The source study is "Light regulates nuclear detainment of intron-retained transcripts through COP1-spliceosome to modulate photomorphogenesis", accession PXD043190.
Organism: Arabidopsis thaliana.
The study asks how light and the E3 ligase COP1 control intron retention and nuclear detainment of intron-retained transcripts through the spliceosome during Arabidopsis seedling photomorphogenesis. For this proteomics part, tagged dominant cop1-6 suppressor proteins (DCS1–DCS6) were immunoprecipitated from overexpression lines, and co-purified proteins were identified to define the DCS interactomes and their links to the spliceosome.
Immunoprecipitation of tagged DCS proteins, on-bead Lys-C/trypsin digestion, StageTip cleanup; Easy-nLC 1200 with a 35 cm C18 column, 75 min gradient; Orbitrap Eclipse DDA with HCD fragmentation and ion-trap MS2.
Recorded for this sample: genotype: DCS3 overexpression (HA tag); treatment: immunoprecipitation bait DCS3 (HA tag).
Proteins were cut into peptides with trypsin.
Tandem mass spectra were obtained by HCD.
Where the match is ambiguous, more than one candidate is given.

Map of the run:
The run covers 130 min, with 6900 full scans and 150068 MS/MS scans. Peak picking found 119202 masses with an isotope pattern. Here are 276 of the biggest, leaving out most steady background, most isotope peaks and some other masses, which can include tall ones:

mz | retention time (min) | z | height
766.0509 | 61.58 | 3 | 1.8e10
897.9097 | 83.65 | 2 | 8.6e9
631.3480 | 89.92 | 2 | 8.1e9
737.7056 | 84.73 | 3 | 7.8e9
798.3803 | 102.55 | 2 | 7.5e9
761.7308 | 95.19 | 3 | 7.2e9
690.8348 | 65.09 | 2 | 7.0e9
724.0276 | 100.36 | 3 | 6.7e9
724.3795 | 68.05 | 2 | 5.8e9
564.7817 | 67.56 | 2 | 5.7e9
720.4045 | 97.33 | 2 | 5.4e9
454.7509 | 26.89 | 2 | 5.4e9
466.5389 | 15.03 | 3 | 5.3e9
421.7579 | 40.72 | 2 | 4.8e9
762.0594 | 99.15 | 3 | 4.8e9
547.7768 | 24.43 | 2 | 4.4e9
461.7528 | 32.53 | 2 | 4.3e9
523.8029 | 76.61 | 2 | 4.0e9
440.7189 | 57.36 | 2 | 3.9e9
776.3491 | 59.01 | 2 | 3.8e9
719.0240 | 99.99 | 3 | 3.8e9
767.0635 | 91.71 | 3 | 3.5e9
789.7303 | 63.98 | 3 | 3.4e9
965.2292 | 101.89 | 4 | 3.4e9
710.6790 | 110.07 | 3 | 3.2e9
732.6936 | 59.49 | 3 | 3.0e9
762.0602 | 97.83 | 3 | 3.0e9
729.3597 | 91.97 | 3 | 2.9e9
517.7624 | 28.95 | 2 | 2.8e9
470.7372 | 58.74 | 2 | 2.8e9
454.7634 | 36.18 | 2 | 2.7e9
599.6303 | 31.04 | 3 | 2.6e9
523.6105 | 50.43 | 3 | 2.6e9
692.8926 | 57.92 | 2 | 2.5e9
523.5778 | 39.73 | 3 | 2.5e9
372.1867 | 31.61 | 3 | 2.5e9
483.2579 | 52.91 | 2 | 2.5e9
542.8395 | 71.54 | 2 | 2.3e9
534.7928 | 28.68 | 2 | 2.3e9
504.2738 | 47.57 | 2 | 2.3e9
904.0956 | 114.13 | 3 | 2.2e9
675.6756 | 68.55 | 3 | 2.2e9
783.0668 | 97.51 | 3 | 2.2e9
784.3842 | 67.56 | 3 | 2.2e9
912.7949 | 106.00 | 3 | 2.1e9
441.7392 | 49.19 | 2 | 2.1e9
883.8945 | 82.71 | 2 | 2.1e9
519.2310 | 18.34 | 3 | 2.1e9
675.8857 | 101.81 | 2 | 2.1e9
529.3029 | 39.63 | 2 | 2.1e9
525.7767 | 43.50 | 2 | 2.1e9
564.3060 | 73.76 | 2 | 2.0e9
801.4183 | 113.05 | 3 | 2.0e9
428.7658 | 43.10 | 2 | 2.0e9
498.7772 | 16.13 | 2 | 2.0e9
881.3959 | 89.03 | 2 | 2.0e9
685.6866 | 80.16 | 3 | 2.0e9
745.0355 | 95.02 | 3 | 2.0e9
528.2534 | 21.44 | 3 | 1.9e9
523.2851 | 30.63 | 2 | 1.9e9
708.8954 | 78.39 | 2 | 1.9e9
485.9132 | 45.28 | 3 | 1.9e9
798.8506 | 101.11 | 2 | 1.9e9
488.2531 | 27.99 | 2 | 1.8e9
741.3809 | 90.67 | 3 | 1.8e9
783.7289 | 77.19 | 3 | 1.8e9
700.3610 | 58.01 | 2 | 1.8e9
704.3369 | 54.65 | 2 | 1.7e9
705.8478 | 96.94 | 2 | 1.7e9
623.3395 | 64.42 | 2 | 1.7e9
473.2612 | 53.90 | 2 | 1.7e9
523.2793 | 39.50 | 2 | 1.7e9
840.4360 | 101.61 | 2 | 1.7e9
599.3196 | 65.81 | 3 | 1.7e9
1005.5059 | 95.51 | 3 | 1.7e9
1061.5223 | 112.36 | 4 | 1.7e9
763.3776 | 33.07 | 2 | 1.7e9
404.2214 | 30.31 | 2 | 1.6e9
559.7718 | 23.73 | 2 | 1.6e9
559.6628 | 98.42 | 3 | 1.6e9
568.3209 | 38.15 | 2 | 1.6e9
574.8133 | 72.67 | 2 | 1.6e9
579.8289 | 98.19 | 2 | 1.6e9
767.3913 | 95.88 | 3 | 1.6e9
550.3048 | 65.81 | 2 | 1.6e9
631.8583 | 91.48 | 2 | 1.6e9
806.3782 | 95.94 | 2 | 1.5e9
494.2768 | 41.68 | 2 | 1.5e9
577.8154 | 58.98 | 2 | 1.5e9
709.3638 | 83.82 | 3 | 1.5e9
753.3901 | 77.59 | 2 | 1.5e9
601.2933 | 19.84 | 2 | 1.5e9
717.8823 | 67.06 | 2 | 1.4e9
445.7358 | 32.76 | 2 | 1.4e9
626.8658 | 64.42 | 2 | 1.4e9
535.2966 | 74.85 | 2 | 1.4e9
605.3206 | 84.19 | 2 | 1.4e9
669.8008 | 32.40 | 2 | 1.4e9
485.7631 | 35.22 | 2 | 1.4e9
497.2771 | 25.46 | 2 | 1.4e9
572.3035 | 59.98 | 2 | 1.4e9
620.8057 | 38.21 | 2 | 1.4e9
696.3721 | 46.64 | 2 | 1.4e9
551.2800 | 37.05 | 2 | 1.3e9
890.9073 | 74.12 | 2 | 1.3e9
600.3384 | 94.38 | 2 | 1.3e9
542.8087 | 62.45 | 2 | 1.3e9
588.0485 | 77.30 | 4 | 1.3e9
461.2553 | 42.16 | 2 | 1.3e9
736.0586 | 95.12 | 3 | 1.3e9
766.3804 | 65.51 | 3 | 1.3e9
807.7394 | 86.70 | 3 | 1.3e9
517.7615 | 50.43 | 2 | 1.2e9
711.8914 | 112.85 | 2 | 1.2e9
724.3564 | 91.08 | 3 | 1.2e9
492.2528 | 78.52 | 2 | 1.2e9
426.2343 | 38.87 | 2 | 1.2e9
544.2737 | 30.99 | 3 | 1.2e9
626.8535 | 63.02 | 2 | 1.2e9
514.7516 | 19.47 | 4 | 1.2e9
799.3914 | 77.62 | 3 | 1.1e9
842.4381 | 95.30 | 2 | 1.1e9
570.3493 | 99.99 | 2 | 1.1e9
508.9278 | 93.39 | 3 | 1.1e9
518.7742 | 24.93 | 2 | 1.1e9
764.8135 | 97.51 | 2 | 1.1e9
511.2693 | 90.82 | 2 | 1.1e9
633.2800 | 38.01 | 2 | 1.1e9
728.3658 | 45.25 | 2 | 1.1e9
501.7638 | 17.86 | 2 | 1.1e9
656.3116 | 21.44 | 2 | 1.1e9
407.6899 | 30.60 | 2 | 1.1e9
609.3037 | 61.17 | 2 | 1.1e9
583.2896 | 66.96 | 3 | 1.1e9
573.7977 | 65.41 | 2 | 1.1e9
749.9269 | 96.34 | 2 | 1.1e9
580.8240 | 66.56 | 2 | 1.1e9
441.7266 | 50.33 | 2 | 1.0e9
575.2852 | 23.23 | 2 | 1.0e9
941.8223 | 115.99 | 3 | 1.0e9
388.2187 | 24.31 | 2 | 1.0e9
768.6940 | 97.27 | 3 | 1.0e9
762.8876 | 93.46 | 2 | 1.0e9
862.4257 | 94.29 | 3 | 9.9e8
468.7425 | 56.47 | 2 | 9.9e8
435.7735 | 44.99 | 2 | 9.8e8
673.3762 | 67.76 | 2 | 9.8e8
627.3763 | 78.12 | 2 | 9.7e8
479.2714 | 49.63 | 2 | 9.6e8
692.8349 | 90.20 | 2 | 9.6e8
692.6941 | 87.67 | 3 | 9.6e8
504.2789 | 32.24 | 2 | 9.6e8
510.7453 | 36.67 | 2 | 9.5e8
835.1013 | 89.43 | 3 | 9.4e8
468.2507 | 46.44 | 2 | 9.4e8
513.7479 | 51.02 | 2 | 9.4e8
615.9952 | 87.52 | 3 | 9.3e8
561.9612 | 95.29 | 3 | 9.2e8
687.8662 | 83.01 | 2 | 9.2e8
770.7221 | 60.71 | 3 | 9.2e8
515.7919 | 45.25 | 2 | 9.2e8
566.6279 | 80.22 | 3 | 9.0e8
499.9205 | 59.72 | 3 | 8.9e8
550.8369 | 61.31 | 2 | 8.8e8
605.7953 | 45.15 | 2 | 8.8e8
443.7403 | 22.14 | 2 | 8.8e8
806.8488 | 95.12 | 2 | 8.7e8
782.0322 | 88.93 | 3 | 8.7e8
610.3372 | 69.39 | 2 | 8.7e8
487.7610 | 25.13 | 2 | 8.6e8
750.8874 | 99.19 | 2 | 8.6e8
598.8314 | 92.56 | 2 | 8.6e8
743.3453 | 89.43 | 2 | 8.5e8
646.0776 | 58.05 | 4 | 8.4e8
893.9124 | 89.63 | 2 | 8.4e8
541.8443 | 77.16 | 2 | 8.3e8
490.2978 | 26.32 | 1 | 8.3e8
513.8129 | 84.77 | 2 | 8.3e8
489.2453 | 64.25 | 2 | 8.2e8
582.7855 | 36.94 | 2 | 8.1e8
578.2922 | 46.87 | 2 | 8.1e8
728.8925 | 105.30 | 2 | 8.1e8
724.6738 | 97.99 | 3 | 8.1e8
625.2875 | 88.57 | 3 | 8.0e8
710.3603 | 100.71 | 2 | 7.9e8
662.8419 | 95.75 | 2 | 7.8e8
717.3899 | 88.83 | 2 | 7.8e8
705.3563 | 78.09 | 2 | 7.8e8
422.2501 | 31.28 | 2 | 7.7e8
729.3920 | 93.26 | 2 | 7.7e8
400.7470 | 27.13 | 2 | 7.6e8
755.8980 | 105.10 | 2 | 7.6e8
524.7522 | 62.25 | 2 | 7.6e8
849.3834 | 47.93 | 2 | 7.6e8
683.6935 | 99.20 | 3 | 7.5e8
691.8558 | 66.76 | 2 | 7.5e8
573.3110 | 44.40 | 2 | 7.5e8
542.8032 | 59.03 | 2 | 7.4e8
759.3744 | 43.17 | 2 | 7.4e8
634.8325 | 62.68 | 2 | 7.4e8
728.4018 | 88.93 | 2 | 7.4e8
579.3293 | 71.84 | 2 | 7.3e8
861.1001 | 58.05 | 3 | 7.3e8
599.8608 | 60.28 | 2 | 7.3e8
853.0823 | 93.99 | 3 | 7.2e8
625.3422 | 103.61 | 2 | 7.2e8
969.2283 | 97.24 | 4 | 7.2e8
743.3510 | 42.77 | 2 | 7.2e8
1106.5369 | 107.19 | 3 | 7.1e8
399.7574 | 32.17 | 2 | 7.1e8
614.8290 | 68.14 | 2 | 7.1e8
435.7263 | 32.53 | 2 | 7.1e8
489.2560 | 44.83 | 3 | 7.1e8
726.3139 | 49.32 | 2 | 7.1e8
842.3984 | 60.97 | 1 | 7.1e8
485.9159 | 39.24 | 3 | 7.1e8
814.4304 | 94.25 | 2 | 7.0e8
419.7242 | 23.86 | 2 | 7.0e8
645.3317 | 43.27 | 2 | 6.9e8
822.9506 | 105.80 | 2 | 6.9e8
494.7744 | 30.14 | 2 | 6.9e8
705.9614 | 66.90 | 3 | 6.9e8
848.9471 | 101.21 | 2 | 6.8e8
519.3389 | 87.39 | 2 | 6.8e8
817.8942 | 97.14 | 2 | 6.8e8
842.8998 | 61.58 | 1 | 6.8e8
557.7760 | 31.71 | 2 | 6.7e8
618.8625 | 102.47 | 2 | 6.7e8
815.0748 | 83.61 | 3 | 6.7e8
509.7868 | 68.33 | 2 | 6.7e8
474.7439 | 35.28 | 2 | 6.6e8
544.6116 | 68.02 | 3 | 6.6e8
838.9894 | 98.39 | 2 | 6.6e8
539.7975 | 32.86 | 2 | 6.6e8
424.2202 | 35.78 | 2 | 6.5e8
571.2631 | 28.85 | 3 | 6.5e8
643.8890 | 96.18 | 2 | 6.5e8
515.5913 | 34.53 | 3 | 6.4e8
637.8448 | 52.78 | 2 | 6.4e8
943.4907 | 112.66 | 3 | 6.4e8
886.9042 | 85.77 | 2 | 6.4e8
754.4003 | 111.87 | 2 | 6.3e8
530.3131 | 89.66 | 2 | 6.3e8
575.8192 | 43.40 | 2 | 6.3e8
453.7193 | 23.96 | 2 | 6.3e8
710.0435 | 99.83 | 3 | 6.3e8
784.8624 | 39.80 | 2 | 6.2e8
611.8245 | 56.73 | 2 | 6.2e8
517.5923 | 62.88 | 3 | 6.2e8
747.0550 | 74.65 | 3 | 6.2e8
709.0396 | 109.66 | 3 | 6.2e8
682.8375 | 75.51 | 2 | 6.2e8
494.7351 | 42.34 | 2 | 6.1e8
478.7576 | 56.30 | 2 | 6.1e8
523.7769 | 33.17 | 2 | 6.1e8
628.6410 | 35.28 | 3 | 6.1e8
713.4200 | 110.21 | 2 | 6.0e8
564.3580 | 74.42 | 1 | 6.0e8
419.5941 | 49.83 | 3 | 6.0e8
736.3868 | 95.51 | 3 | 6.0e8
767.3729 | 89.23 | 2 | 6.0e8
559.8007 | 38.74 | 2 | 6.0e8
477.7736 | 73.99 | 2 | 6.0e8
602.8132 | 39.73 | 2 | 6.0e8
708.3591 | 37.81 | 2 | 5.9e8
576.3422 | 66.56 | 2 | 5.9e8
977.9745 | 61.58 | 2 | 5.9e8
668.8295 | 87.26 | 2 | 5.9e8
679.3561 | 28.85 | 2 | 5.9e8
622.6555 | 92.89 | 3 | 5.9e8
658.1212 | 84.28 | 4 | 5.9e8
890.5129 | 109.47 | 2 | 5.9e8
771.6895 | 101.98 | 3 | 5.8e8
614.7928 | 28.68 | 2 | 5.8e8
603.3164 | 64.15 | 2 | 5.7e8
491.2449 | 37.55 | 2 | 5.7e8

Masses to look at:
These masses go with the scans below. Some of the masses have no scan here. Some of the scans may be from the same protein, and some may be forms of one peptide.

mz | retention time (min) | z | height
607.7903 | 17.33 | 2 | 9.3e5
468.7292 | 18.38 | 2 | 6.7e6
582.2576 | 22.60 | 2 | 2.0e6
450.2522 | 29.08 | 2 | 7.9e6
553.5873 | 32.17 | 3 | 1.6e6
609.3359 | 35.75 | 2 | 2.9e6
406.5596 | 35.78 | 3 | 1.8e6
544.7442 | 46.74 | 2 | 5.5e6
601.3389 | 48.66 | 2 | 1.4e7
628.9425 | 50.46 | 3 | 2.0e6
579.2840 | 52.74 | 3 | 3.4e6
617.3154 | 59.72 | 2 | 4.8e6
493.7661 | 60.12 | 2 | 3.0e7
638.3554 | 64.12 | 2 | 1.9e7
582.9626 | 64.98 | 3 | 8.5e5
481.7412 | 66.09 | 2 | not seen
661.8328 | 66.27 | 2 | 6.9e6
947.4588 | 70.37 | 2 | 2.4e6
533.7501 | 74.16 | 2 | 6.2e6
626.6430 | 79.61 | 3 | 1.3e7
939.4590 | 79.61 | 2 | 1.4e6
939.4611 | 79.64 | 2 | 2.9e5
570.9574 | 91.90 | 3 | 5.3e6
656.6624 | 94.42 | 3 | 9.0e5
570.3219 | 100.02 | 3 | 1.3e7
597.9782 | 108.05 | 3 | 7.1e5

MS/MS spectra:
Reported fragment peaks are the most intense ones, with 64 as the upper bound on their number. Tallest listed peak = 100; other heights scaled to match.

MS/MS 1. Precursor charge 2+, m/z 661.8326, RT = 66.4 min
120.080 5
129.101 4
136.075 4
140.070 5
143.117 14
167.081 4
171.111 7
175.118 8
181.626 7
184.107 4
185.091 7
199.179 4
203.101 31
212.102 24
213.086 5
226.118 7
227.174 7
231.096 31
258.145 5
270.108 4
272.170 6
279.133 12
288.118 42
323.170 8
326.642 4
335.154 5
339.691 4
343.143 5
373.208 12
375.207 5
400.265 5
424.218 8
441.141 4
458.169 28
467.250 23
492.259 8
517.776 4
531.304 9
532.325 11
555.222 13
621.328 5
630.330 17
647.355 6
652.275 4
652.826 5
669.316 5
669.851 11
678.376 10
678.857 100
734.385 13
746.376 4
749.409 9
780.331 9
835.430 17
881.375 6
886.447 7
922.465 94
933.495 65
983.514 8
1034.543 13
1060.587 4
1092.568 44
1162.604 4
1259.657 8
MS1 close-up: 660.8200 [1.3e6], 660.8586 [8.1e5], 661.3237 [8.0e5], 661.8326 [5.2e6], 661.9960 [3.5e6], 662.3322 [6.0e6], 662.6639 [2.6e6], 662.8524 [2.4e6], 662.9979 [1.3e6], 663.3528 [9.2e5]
Leading candidate: TEGISTSDIIMR
Est. probability: 0.99
Alternative assignments: none
Peaks accounted for: y1 (175.118), y4 (532.325), y5 (647.355), y6 (734.385), y7 (835.430), y8 (922.465), y10 (1092.568), b2 (231.096), b3 (288.118), y5-NH3 (630.330), b2-H2O (213.086), b3-H2O (270.108), a2 (203.101), prec-H2O^2+ (652.826), GIS internal (258.145)

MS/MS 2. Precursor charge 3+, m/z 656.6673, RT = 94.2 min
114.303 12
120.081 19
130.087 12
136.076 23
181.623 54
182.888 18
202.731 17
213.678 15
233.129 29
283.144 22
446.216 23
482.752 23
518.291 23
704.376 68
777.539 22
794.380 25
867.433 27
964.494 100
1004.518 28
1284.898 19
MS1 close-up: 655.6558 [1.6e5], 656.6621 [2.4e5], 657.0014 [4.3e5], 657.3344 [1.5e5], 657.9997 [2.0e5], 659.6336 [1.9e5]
Leading candidate: FYEKEPPIPYWLETR
Est. probability: 0.90
Alternative assignments: none
Peaks accounted for: y4 (518.291), y5 (704.376), y6 (867.433), y7 (964.494), y7^2+ (482.752), b6 (794.380), b7^2+ (446.216), b8 (1004.518), a2 (283.144), F immonium (120.081), Y immonium (136.076)

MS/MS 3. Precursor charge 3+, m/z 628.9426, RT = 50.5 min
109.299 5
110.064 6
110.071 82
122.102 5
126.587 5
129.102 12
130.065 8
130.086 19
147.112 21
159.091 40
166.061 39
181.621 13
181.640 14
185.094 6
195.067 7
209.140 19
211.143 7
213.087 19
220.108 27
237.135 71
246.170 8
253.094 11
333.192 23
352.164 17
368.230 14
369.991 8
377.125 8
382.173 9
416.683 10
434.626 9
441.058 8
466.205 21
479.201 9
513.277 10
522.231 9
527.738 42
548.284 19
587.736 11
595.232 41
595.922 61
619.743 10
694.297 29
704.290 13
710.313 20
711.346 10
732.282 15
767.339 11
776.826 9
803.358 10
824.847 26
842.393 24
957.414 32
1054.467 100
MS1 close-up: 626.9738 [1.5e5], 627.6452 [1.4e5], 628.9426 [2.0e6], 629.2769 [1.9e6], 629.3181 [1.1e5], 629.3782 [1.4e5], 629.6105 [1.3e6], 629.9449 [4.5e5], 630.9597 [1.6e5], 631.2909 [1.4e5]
Leading candidate: VHDNPMHPDMYSQWK
Est. probability: 0.99
Alternative assignments: none
Peaks accounted for: y1 (147.112), y2 (333.192), y4 (548.284), y5 (711.346), y6 (842.393), y7 (957.414), y8 (1054.467), y8^2+ (527.738), y11^2+ (710.313), y12^2+ (767.339), y13^2+ (824.847), y14^3+ (595.922), b2 (237.135), b3 (352.164), b4 (466.205), b6 (694.297), b10^2+ (587.736), b13^2+ (776.826), y1-H2O (129.102), y1-NH3 (130.086), b2-H2O^2+ (110.064), a2 (209.140), PD-CO internal (185.094), PD internal (213.087), HD internal (253.094), H immonium (110.071), W immonium (159.091)

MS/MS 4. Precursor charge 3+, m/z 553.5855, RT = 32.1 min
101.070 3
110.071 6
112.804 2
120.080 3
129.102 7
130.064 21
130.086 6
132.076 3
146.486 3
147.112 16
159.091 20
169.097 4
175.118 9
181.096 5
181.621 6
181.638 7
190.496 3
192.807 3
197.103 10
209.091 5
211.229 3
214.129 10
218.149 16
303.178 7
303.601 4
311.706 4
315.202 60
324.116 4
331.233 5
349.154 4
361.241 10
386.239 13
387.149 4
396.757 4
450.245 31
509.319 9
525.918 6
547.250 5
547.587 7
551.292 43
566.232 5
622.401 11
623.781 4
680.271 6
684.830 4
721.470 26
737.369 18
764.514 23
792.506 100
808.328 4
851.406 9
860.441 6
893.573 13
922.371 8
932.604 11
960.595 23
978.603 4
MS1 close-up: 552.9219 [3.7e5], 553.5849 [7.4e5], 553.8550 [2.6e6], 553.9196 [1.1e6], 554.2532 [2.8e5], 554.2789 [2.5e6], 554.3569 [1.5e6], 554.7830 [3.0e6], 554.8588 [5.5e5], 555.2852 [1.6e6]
Leading candidate: NQEHGNQNWTFQR
Est. probability: 0.99
Alternative assignments: none
Peaks accounted for: y1 (175.118), y2 (303.178), y3 (450.245), y4 (551.292), y5 (737.369), y6 (851.406), b5 (566.232), b6 (680.271), b7 (808.328), b8 (922.371), Q immonium (101.070), H immonium (110.071), F immonium (120.080), W immonium (159.091)
Likely co-fragmented peptide: GRPVVIVAPAK/2 at m/z 553.85, with y1 (147.112), b2 (214.129), y2 (218.149), y3 (315.202), y4 (386.239), b5 (509.319), b6 (622.401), b7 (721.470), b8 (792.506), y9 (893.573), b10 (960.595)

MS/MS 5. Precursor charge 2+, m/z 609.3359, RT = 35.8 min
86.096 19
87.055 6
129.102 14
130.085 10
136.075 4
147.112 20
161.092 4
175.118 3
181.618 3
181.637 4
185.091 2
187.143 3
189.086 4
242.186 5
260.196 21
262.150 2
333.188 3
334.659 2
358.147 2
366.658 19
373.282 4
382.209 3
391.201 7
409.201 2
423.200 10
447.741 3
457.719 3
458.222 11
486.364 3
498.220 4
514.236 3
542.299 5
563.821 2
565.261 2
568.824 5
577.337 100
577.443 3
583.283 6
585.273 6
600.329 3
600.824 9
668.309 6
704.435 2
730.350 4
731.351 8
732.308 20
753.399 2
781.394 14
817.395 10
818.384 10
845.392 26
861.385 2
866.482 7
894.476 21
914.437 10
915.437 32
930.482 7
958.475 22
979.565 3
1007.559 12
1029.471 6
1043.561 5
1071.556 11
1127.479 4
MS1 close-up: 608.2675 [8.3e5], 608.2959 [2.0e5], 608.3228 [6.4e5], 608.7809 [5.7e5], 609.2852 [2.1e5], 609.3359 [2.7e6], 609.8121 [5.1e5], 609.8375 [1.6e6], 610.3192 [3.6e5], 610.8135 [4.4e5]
Leading candidate: NRNEAM[Oxidation]LLLK
Est. probability: 0.99
Alternative assignments: none
Peaks accounted for: y1 (147.112), y2 (260.196), y3 (373.282), y4 (486.364), y6 (704.435), b4 (514.236), b5 (585.273), b6 (732.308), b6^2+ (366.658), b7 (845.392), b7^2+ (423.200), b8 (958.475), b9 (1071.556), y1-H2O (129.102), y1-NH3 (130.085), y2-H2O (242.186), b6-CH4SO (668.309), b6-NH3^2+ (358.147), b7-CH4SO (781.394), b8-CH4SO (894.476), b9-CH4SO (1007.559), a1 (87.055), a7 (817.395), a8 (930.482), a9 (1043.561), prec-CH4SO^2+ (577.337), prec-H2O^2+ (600.329), prec-NH3^2+ (600.824), L/I immonium (86.096)
Likely co-fragmented peptide: TSNPSFSYSAR/2 at m/z 608.78, with y1 (175.118), b2 (189.086), y3 (333.188), y5 (583.283), y6 (730.350), y8 (914.437)

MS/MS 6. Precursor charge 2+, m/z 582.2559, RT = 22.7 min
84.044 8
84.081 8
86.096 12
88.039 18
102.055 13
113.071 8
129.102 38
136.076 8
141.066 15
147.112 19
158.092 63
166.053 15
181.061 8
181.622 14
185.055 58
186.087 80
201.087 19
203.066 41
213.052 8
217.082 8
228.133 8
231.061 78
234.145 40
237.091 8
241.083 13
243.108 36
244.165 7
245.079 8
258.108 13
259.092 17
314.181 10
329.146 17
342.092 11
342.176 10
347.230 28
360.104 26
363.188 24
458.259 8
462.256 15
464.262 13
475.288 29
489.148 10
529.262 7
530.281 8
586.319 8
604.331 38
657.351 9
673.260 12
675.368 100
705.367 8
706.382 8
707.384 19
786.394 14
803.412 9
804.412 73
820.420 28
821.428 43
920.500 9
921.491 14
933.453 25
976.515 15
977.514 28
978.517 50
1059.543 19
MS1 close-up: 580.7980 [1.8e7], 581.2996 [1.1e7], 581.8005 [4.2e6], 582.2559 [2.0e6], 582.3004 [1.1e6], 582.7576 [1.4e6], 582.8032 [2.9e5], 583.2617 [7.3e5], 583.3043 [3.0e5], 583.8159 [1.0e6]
Leading candidate: DDEEAEQLSK
Est. probability: 0.99
Alternative assignments: none
Peaks accounted for: y1 (147.112), y2 (234.145), y3 (347.230), y4 (475.288), y5 (604.331), y6 (675.368), y7 (804.412), y8 (933.453), b2 (231.061), b3 (360.104), b4 (489.148), y1-H2O (129.102), y4-NH3 (458.259), y5-H2O (586.319), y6-H2O (657.351), y7-H2O (786.394), b2-H2O (213.052), b3-H2O (342.092), a1 (88.039), a2 (203.066), EA internal (201.087), DE-CO internal (217.082), EE-H2O internal (241.083), DE internal (245.079), EQ internal (258.108), EE internal (259.092), AEQ internal (329.146), E-H2O immonium (84.044), K-NH3 immonium (84.081), L/I immonium (86.096), E immonium (102.055)
Likely co-fragmented peptide: NAGVNGSVVSEK/2 at m/z 580.80, with b2 (186.087), b3 (243.108), b4 (342.176), y3 (363.188), y4 (462.256)

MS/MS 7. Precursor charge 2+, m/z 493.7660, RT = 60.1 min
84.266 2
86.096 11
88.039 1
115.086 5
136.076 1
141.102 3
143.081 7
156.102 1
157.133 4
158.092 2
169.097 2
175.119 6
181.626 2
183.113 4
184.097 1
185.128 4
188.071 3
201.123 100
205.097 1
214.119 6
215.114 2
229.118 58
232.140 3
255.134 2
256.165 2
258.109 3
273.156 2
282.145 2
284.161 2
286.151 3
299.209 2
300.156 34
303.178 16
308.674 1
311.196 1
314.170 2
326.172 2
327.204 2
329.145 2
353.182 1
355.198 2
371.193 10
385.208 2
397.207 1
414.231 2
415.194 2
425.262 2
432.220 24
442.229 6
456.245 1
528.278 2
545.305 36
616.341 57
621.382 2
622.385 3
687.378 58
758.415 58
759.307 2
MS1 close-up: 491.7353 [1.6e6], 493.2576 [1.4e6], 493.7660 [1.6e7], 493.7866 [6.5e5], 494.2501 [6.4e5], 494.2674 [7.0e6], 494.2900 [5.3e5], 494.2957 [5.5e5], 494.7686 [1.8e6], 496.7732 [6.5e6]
Leading candidate: DLAAAIEAGR
Est. probability: 0.99
Alternative assignments: none
Peaks accounted for: y1 (175.119), y2 (232.140), y3 (303.178), y4 (432.220), y5 (545.305), y5^2+ (273.156), y6 (616.341), y6^2+ (308.674), y7 (687.378), y8 (758.415), b2 (229.118), b3 (300.156), b4 (371.193), b5 (442.229), y1-NH3 (158.092), y2-NH3 (215.114), y3-NH3 (286.151), y4-NH3 (415.194), y5-NH3 (528.278), b3-H2O (282.145), b4-H2O (353.182), a1 (88.039), a2 (201.123), AA-CO internal (115.086), AA internal (143.081), LA-CO internal (157.133), LA internal (185.128), AAA internal (214.119), LAA internal (256.165), EAG internal (258.109), AIE internal (314.170), LAAA internal (327.204), AAIE internal (385.208), L/I immonium (86.096)

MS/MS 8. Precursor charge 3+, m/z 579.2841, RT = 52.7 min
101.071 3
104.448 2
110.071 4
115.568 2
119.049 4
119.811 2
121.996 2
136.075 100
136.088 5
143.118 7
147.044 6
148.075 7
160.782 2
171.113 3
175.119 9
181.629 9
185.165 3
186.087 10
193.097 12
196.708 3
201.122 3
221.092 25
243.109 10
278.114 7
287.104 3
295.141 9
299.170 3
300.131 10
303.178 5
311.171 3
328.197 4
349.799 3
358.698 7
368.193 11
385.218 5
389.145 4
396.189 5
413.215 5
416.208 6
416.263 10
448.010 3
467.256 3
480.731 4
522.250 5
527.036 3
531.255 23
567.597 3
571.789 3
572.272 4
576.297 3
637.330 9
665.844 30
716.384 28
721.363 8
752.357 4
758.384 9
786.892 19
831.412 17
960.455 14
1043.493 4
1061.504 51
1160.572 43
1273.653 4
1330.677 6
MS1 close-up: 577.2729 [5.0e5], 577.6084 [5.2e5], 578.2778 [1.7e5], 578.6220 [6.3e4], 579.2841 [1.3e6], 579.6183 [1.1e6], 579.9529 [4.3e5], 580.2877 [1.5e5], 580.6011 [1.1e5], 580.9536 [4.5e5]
Leading candidate: YGGQGIVTEDHYLQR
Est. probability: 0.99
Alternative assignments: none
Peaks accounted for: y1 (175.119), y2 (303.178), y3 (416.263), y5 (716.384), y5^2+ (358.698), y6 (831.412), y6^2+ (416.208), y7 (960.455), y7^2+ (480.731), y8 (1061.504), y8^2+ (531.255), y9 (1160.572), y10 (1273.653), y10^2+ (637.330), y11 (1330.677), y11^2+ (665.844), y13^2+ (758.384), y14^2+ (786.892), b2 (221.092), b3 (278.114), y8-H2O (1043.493), y8-H2O^2+ (522.250), y9-H2O^2+ (571.789), y9-NH3^2+ (572.272), y12-NH3^2+ (721.363), b4-NH3 (389.145), a2 (193.097), GI-CO internal (143.118), GI internal (171.113), GQ internal (186.087), VT internal (201.122), GGQ internal (243.109), QGI internal (299.170), GGQG internal (300.131), Q immonium (101.071), H immonium (110.071), Y immonium (136.075)

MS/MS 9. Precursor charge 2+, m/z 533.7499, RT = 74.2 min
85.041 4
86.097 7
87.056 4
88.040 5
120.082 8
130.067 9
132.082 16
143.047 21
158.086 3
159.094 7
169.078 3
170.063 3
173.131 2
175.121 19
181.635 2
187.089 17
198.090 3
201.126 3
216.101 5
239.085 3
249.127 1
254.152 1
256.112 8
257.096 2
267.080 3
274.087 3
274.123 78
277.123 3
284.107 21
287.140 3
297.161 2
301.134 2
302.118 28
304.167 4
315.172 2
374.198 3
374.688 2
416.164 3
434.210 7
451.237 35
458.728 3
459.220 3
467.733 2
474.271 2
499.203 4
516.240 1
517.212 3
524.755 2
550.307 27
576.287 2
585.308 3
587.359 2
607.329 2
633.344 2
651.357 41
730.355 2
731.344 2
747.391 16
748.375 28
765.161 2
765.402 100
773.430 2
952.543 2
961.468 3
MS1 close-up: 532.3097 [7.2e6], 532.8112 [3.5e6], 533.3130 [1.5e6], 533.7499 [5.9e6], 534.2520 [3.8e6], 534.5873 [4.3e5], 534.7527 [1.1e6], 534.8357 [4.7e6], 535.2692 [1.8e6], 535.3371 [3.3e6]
Leading candidate: DWNTVFER
Est. probability: 0.99
Alternative assignments: none
Peaks accounted for: y1 (175.121), y2 (304.167), y3 (451.237), y4 (550.307), y5 (651.357), y6 (765.402), b2 (302.118), b3 (416.164), b4 (517.212), y2-NH3 (287.140), y3-NH3 (434.210), y5-H2O (633.344), y6-H2O (747.391), y6-NH3 (748.375), y6-H2O^2+ (374.198), y6-NH3^2+ (374.688), y7-NH3^2+ (467.733), b2-H2O (284.107), b4-H2O (499.203), a1 (88.040), a2 (274.123), prec-H2O^2+ (524.755), TV-CO internal (173.131), NT-H2O internal (198.090), TV internal (201.126), NT internal (216.101), FE-CO internal (249.127), FE internal (277.123), NTV-H2O internal (297.161), WN internal (301.134), NTV internal (315.172), N immonium (87.056), F immonium (120.082), W immonium (159.094)
Likely co-fragmented peptide: NKLNDLEDALQQAK/3 at m/z 533.95, with y4 (474.271), b5 (585.308), y5 (587.359), y7 (773.430)

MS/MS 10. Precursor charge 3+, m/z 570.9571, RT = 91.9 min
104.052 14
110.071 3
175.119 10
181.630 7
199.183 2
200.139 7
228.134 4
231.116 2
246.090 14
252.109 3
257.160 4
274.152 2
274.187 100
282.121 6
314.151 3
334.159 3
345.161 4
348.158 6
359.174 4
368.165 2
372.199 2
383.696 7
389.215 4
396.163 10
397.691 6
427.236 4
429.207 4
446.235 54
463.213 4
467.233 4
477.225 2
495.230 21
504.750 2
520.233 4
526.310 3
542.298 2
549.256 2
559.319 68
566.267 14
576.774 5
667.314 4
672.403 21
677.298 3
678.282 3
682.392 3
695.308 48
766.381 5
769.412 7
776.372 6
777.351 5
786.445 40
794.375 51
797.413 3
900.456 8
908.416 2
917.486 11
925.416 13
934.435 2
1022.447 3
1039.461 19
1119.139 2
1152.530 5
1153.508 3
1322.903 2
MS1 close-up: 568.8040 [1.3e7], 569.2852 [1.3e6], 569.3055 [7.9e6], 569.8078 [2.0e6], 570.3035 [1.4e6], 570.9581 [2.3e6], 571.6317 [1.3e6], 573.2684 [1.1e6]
Leading candidate: SGHNVAEVMNLIGDVR
Est. probability: 0.99
Alternative assignments: none
Peaks accounted for: y1 (175.119), y2 (274.187), y3 (389.215), y4 (446.235), y5 (559.319), y6 (672.403), y7 (786.445), y8 (917.486), b3 (282.121), b4 (396.163), b5 (495.230), b6 (566.267), b7 (695.308), b7^2+ (348.158), b8 (794.375), b8^2+ (397.691), b9 (925.416), b9^2+ (463.213), b10 (1039.461), b10^2+ (520.233), b11^2+ (576.774), y2-NH3 (257.160), y4-NH3 (429.207), y5-NH3 (542.298), y7-NH3 (769.412), y8-NH3 (900.456), b7-H2O (677.298), b7-NH3 (678.282), b8-H2O (776.372), b8-NH3 (777.351), a4 (368.165), a5 (467.233), a7 (667.314), a8 (766.381), NL-CO internal (200.139), NL internal (228.134), VM internal (231.116), MN internal (246.090), HN internal (252.109), VMN internal (345.161), MNL internal (359.174), M immonium (104.052), H immonium (110.071)

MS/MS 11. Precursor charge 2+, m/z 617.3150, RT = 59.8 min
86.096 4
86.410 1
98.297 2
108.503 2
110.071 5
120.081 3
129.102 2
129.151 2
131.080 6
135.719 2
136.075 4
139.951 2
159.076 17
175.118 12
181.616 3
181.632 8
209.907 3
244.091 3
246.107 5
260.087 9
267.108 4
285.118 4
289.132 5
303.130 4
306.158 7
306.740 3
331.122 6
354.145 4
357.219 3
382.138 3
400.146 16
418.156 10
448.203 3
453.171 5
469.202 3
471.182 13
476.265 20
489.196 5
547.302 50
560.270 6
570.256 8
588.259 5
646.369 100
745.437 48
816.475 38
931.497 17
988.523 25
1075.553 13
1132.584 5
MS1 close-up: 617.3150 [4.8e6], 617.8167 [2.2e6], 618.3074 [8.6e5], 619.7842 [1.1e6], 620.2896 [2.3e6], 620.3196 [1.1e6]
Leading candidate: TGSGDAVVAGIMR
Est. probability: 0.99
Alternative assignments: none
Peaks accounted for: y1 (175.118), y2 (306.158), y4 (476.265), y5 (547.302), y6 (646.369), y7 (745.437), y8 (816.475), y9 (931.497), y10 (988.523), y11 (1075.553), y12 (1132.584), b2 (159.076), b3 (246.107), b4 (303.130), b5 (418.156), b6 (489.196), b7 (588.259), y2-NH3 (289.132), b4-H2O (285.118), b5-H2O (400.146), b6-H2O (471.182), b7-H2O (570.256), a2 (131.080), a7 (560.270), GDA internal (244.091), SGD internal (260.087), SGDA internal (331.122), L/I immonium (86.096)

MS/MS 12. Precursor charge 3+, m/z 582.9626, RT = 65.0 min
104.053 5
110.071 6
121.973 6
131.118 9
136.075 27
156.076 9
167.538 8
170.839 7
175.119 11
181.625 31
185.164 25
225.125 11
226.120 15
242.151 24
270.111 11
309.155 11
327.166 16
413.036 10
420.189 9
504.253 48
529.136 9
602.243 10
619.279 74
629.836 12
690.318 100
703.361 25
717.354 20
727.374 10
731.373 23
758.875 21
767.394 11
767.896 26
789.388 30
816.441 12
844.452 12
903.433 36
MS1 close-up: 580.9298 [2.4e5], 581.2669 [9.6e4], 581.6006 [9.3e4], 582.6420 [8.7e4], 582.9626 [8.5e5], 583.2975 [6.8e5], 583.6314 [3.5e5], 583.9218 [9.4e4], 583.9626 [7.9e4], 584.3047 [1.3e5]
Leading candidate: IQPQTYLNVADNSGAR
Est. probability: 0.99
Alternative assignments: none
Peaks accounted for: y1 (175.119), y5 (504.253), y6 (619.279), y7 (690.318), y8 (789.388), y9 (903.433), b2 (242.151), b6 (731.373), b7 (844.452), b2-NH3 (225.125), QP internal (226.120), PQT-H2O internal (309.155), PQT internal (327.166), PQTYLN internal (717.354), Y immonium (136.075)

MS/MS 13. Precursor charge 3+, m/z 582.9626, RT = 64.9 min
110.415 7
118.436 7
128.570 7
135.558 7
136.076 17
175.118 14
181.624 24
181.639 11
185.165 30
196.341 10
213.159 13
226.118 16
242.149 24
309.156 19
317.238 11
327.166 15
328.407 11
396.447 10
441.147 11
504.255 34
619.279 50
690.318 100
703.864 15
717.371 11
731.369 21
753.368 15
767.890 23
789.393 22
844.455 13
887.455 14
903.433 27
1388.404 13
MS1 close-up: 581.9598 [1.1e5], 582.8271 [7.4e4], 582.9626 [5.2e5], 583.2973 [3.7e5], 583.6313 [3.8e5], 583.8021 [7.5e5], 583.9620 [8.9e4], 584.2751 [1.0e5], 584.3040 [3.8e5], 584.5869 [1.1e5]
Same precursor as scan 12 and at about the same time. Shared peaks include scan 12's b6, b7, y1, y5, y6, y7, y8 and y9.
Leading candidate: IQPQTYLNVADNSGAR
Est. probability: 0.99
Alternative assignments: none
Peaks accounted for: y1 (175.118), y5 (504.255), y6 (619.279), y7 (690.318), y8 (789.393), y9 (903.433), y14^2+ (753.368), b2 (242.149), b6 (731.369), b7 (844.455), QP internal (226.118), PQT-H2O internal (309.156), PQT internal (327.166), Y immonium (136.076)

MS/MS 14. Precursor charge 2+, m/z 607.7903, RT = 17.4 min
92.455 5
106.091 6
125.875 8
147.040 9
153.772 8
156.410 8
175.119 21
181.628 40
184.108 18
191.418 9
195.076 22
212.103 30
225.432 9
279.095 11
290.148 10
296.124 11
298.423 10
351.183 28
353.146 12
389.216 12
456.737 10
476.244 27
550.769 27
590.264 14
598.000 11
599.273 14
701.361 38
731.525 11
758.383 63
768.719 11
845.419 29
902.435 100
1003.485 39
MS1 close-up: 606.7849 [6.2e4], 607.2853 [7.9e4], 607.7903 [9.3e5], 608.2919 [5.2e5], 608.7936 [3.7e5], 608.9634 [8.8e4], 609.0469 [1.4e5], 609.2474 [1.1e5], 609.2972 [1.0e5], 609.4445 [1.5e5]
Leading candidate: NPTGSGPQSVDR
Est. probability: 0.99
Alternative assignments: none
Peaks accounted for: y1 (175.119), y2 (290.148), y3 (389.216), y4 (476.244), y6 (701.361), y6^2+ (351.183), y7 (758.383), y8 (845.419), y9 (902.435), y10 (1003.485), y11^2+ (550.769), b2 (212.103), b2-NH3 (195.076), b3-NH3 (296.124), b4-NH3 (353.146), a2 (184.108), prec-NH3^2+ (599.273)

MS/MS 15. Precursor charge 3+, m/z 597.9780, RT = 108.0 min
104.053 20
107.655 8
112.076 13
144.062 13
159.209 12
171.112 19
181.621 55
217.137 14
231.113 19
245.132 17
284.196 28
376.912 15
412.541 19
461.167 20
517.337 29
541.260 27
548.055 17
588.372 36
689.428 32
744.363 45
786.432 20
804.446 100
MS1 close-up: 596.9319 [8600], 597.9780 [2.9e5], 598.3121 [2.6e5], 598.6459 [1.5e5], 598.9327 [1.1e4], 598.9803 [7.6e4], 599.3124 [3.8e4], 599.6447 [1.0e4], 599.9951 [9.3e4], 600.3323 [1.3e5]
Leading candidate: VAIMVDDMIDTAGTIVK
Est. probability: 0.90
Alternative assignments: none
Peaks accounted for: y5 (517.337), y6 (588.372), y7 (689.428), y8 (804.446), b2 (171.112), b3 (284.196), b7 (744.363), y8-H2O (786.432), IM-CO internal (217.137), IM internal (245.132), MVDD internal (461.167), M immonium (104.053)

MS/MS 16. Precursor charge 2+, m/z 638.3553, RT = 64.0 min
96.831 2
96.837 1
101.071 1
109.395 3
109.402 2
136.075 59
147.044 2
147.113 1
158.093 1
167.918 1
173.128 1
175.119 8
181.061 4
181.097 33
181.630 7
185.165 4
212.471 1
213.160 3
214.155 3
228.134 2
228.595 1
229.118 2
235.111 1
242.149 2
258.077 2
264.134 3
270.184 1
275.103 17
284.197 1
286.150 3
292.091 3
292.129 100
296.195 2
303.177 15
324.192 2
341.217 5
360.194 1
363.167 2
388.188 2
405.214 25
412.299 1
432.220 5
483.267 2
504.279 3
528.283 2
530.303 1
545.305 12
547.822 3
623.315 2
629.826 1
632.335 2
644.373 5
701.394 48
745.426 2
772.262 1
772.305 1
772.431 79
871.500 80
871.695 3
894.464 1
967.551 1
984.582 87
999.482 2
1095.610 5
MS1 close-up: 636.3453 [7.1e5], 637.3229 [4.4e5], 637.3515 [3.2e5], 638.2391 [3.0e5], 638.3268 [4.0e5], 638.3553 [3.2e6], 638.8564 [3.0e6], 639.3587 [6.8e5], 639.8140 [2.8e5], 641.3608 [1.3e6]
Leading candidate: YQIVAGVIEQR
Est. probability: 0.99
Alternative assignments: none
Peaks accounted for: y1 (175.119), y2 (303.177), y3 (432.220), y4 (545.305), y5 (644.373), y6 (701.394), y7 (772.431), y8 (871.500), y9 (984.582), b2 (292.129), b3 (405.214), b4 (504.279), b6 (632.335), y1-NH3 (158.093), y2-NH3 (286.150), y4-NH3 (528.283), y9-NH3 (967.551), y10-NH3 (1095.610), y10-H2O^2+ (547.822), b2-NH3 (275.103), b3-NH3 (388.188), a2 (264.134), IV-CO internal (185.165), IV internal (213.160), QI-CO internal (214.155), VAG internal (228.134), QI internal (242.149), IVA internal (284.197), QIV internal (341.217), Q immonium (101.071), Y immonium (136.075)

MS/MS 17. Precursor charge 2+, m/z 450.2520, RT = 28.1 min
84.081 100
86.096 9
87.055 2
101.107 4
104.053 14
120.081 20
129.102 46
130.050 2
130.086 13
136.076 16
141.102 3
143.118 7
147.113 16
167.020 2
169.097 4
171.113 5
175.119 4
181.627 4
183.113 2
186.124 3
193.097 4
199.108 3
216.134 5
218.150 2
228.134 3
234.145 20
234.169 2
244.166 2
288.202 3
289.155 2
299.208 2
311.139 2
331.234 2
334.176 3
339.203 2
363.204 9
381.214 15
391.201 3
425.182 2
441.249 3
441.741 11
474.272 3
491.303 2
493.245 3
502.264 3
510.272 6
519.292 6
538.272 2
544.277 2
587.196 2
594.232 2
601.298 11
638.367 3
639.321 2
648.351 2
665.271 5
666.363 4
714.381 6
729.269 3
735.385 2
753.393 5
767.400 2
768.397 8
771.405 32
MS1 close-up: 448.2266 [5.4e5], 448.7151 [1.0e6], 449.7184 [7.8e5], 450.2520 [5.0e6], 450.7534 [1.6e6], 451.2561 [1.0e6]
Leading candidate: KGLGYFSK
Est. probability: 0.99
Alternative assignments: none
Peaks accounted for: y1 (147.113), y2 (234.145), y3 (381.214), y4 (544.277), y5 (601.298), y6 (714.381), y7 (771.405), b2 (186.124), b3 (299.208), b5 (519.292), b6 (666.363), b7 (753.393), y1-H2O (129.102), y1-NH3 (130.086), y2-H2O (216.134), y3-H2O (363.204), b2-NH3 (169.097), b4-NH3 (339.203), b5-NH3 (502.264), b6-H2O (648.351), b7-H2O (735.385), a1 (101.107), a6 (638.367), prec-H2O^2+ (441.249), prec-NH3^2+ (441.741), GL-CO internal (143.118), GL internal (171.113), GLG internal (228.134), YF internal (311.139), LGY internal (334.176), GLGY internal (391.201), K-NH3 immonium (84.081), L/I immonium (86.096), F immonium (120.081), Y immonium (136.076)

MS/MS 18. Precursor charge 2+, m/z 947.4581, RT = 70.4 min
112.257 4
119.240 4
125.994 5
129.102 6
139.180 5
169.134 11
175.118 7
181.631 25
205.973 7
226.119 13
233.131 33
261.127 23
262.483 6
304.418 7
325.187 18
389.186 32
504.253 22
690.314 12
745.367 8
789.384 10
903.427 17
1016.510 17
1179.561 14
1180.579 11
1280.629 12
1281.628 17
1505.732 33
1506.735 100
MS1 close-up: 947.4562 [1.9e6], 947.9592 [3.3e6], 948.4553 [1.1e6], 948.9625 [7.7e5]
Relative to scan 12, the neutral mass is about 147.04 Da heavier. The peaks in common include that scan's y1, y5, y7, y8 and y9. Moved by the same mass: that scan's b2 to 389.186 (b3 here).
Leading candidate: M[Oxidation]IQPQTYLNVADNSGAR
Est. probability: 0.99
Alternative assignments: none
Peaks accounted for: y1 (175.118), y5 (504.253), y7 (690.314), y8 (789.384), y9 (903.427), y10 (1016.510), y11 (1179.561), y12 (1280.629), y14 (1505.732), b2 (261.127), b3 (389.186), b3-CH4SO (325.187), a2 (233.131), QP internal (226.119), y12 M+1 (1281.628)

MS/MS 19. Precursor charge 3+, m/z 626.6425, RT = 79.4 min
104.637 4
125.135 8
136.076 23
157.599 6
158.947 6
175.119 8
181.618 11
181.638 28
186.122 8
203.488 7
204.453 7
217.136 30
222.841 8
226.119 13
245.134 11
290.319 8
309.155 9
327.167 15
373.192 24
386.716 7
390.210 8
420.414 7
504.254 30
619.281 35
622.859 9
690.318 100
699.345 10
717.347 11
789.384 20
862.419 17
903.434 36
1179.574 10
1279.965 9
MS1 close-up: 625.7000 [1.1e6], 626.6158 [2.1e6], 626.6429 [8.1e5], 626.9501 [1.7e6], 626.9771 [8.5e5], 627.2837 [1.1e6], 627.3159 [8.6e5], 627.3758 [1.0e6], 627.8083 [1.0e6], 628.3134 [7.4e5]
Against scan 18, this peptide measures about 16.00 Da lighter. Shared peaks include scan 18's y1, y5, y7, y8, y9 and y11. Shifted by that mass: that scan's b2 to 245.134, b3 to 373.192.
Leading candidate: MIQPQTYLNVADNSGAR
Est. probability: 0.99
Alternative assignments: none
Peaks accounted for: y1 (175.119), y4 (390.210), y5 (504.254), y6 (619.281), y7 (690.318), y8 (789.384), y9 (903.434), y11 (1179.574), b2 (245.134), b3 (373.192), b6 (699.345), b7 (862.419), a2 (217.136), QP internal (226.119), PQT-H2O internal (309.155), PQT internal (327.167), Y immonium (136.076)

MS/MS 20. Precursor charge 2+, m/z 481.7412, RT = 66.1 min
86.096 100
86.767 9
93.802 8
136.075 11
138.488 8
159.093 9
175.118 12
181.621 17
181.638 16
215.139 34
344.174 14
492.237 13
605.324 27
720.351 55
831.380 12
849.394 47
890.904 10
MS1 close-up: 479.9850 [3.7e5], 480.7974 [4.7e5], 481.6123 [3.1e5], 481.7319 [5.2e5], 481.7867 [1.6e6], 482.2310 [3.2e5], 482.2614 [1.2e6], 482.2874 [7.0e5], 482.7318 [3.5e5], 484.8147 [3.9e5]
Leading candidate: IEDLMWR
Est. probability: 0.99
Alternative assignments: none
Peaks accounted for: y1 (175.118), y3 (492.237), y4 (605.324), y5 (720.351), y6 (849.394), y2-NH3 (344.174), y6-H2O (831.380), a2 (215.139), L/I immonium (86.096), W immonium (159.093)

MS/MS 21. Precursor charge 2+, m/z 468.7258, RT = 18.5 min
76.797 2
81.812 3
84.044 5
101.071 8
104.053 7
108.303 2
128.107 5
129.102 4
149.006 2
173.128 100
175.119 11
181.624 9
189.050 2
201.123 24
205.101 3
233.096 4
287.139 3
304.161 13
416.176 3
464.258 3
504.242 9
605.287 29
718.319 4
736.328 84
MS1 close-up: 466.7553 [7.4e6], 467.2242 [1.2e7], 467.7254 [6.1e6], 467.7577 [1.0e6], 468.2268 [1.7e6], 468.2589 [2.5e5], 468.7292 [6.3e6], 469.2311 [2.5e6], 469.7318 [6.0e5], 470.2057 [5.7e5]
Leading candidate: TVMTAEER
Est. probability: 0.99
Alternative assignments: none
Peaks accounted for: y1 (175.119), y2 (304.161), y5 (605.287), y6 (736.328), b2 (201.123), y3-NH3 (416.176), y6-H2O (718.319), a2 (173.128), MT-CO internal (205.101), MT internal (233.096), E-H2O immonium (84.044), M immonium (104.053)

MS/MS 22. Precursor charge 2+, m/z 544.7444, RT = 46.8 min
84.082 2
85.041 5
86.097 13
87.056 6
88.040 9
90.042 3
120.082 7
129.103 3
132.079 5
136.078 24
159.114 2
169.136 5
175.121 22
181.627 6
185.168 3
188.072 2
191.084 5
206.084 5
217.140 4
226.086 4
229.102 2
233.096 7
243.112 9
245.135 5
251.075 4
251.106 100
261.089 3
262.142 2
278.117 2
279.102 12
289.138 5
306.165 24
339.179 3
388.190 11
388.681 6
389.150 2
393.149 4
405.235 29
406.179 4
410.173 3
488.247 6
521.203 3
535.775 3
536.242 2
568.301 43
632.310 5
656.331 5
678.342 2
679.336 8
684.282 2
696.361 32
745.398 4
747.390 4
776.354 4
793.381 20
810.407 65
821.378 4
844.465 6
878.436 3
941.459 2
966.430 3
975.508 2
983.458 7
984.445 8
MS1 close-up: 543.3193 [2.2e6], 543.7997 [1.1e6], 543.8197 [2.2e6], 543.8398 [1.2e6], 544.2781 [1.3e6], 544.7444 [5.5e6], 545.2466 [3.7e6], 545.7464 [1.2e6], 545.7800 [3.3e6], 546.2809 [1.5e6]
Leading candidate: DYNQYVMR
Est. probability: 0.99
Alternative assignments: none
Peaks accounted for: y1 (175.121), y2 (306.165), y3 (405.235), y4 (568.301), y5 (696.361), y6 (810.407), b2 (279.102), b3 (393.149), b4 (521.203), y2-NH3 (289.138), y5-NH3 (679.336), y6-NH3 (793.381), b2-H2O (261.089), a1 (88.040), a2 (251.106), prec-NH3^2+ (536.242), NQ internal (243.112), YN internal (278.117), YNQ internal (406.179), N immonium (87.056), Y immonium (136.078)

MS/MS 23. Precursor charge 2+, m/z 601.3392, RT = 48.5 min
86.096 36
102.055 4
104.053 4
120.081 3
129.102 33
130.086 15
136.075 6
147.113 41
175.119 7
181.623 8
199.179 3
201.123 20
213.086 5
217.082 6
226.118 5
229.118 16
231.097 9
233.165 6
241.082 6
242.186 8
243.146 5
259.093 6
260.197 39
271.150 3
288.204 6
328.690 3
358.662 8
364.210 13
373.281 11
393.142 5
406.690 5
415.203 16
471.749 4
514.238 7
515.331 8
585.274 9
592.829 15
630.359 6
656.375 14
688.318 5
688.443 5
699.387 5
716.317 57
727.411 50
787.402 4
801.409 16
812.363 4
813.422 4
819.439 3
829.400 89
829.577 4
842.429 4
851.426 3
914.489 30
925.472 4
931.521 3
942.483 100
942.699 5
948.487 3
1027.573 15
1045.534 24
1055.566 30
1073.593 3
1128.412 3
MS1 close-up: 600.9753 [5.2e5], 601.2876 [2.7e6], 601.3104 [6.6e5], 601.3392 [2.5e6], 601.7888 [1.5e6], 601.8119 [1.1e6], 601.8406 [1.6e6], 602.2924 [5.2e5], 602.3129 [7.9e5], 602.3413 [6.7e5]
Against scan 5, the neutral mass is about 15.99 Da lighter. Shared peaks include that scan's b4, b5, y1, y2 and y3. Moved by the same mass, divided by the ion's charge: scan 5's b6 to 716.317, b6^2+ to 358.662, b7 to 829.400, b7^2+ to 415.203, b8 to 942.483.
Leading candidate: NRNEAMLLLK
Est. probability: 0.99
Alternative assignments: none
Peaks accounted for: y1 (147.113), y2 (260.197), y3 (373.281), y6 (688.443), y8 (931.521), b2 (271.150), b4 (514.238), b5 (585.274), b6 (716.317), b6^2+ (358.662), b7 (829.400), b7^2+ (415.203), b8 (942.483), b8^2+ (471.749), b9 (1055.566), y1-H2O (129.102), y1-NH3 (130.086), y2-H2O (242.186), b7-NH3^2+ (406.690), a6 (688.318), a7 (801.409), a8 (914.489), a9 (1027.573), prec-NH3^2+ (592.829), L/I immonium (86.096), E immonium (102.055), M immonium (104.053)

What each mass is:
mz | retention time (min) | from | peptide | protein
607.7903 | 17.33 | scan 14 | NPTGSGPQSVDR | LARP1C
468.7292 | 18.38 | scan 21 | TVMTAEER | CCT1
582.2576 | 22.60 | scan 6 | DDEEAEQLSK | At1g79010
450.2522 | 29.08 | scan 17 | KGLGYFSK | atpI
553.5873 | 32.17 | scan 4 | NQEHGNQNWTFQR | LARP1C
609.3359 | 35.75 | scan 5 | NRNEAM[Oxidation]LLLK | RER4
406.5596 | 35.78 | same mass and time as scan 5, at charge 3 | NRNEAM[Oxidation]LLLK | RER4
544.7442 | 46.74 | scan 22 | DYNQYVMR | CCT1
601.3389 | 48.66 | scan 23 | NRNEAMLLLK | RER4
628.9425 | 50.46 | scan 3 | VHDNPMHPDMYSQWK | FLN1
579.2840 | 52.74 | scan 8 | YGGQGIVTEDHYLQR | SBE3
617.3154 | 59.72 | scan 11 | TGSGDAVVAGIMR | FLN1
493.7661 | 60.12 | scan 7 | DLAAAIEAGR | RER4
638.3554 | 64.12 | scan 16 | YQIVAGVIEQR | RER4
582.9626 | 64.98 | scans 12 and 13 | IQPQTYLNVADNSGAR | rpl14
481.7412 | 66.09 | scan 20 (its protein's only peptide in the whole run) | IEDLMWR | PUB13 (rests on one peptide)
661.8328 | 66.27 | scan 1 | TEGISTSDIIMR | CCT1 (or a close relative)
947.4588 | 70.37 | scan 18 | M[Oxidation]IQPQTYLNVADNSGAR | rpl14
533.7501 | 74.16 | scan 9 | DWNTVFER | At1g79010
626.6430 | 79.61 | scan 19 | MIQPQTYLNVADNSGAR | rpl14
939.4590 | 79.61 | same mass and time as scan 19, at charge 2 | MIQPQTYLNVADNSGAR | rpl14
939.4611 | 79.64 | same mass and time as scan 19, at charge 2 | MIQPQTYLNVADNSGAR | rpl14
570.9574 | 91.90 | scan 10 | SGHNVAEVMNLIGDVR | PRS1
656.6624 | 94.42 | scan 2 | FYEKEPPIPYWLETR | SBE3
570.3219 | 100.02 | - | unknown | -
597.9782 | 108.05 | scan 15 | VAIMVDDMIDTAGTIVK | PRS1

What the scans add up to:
- Scans 1, 21 and 22: 3 peptides of Choline-phosphate cytidylyltransferase 1 (CCT1, Q9ZV56). These scans cover residues 84-91, 158-169 and 173-180 of its 332 residues. 1 of the peptides could also come from a close relative.
- Scans 2 and 8: 2 peptides of 1,4-alpha-glucan-branching enzyme 3, chloroplastic/amyloplastic (SBE3, D2WL32). These scans cover residues 308-322 and 852-866 of its 899 residues.
- Scans 3 and 11: 2 peptides of Fructokinase-like 1, chloroplastic (FLN1, Q9M394). These scans cover residues 120-134 and 401-413 of its 471 residues.
- Scans 4 and 14: 2 peptides of La-related protein 1C (LARP1C, Q94K80). These scans cover residues 279-291 and 454-465 of its 523 residues.
- Scans 5, 7, 16 and 23: 3 peptides of Protein RETICULATA-RELATED 4, chloroplastic (RER4, Q94CJ5). These scans cover residues 101-110, 122-131 and 331-341 of its 386 residues.
- Scans 6 and 9: 2 peptides of NADH dehydrogenase [ubiquinone] iron-sulfur protein 8-A, mitochondrial (At1g79010, Q42599). These scans cover residues 45-54 and 59-66 of its 222 residues.
- Scans 10 and 15: 2 peptides of Ribose-phosphate pyrophosphokinase 1, chloroplastic (PRS1, Q42581). These scans cover residues 287-302 and 305-321 of its 403 residues.
- Scans 12, 13, 18 and 19: 2 peptides of Large ribosomal subunit protein uL14c (rpl14, P56792). These scans cover residues 1-17 of its 122 residues.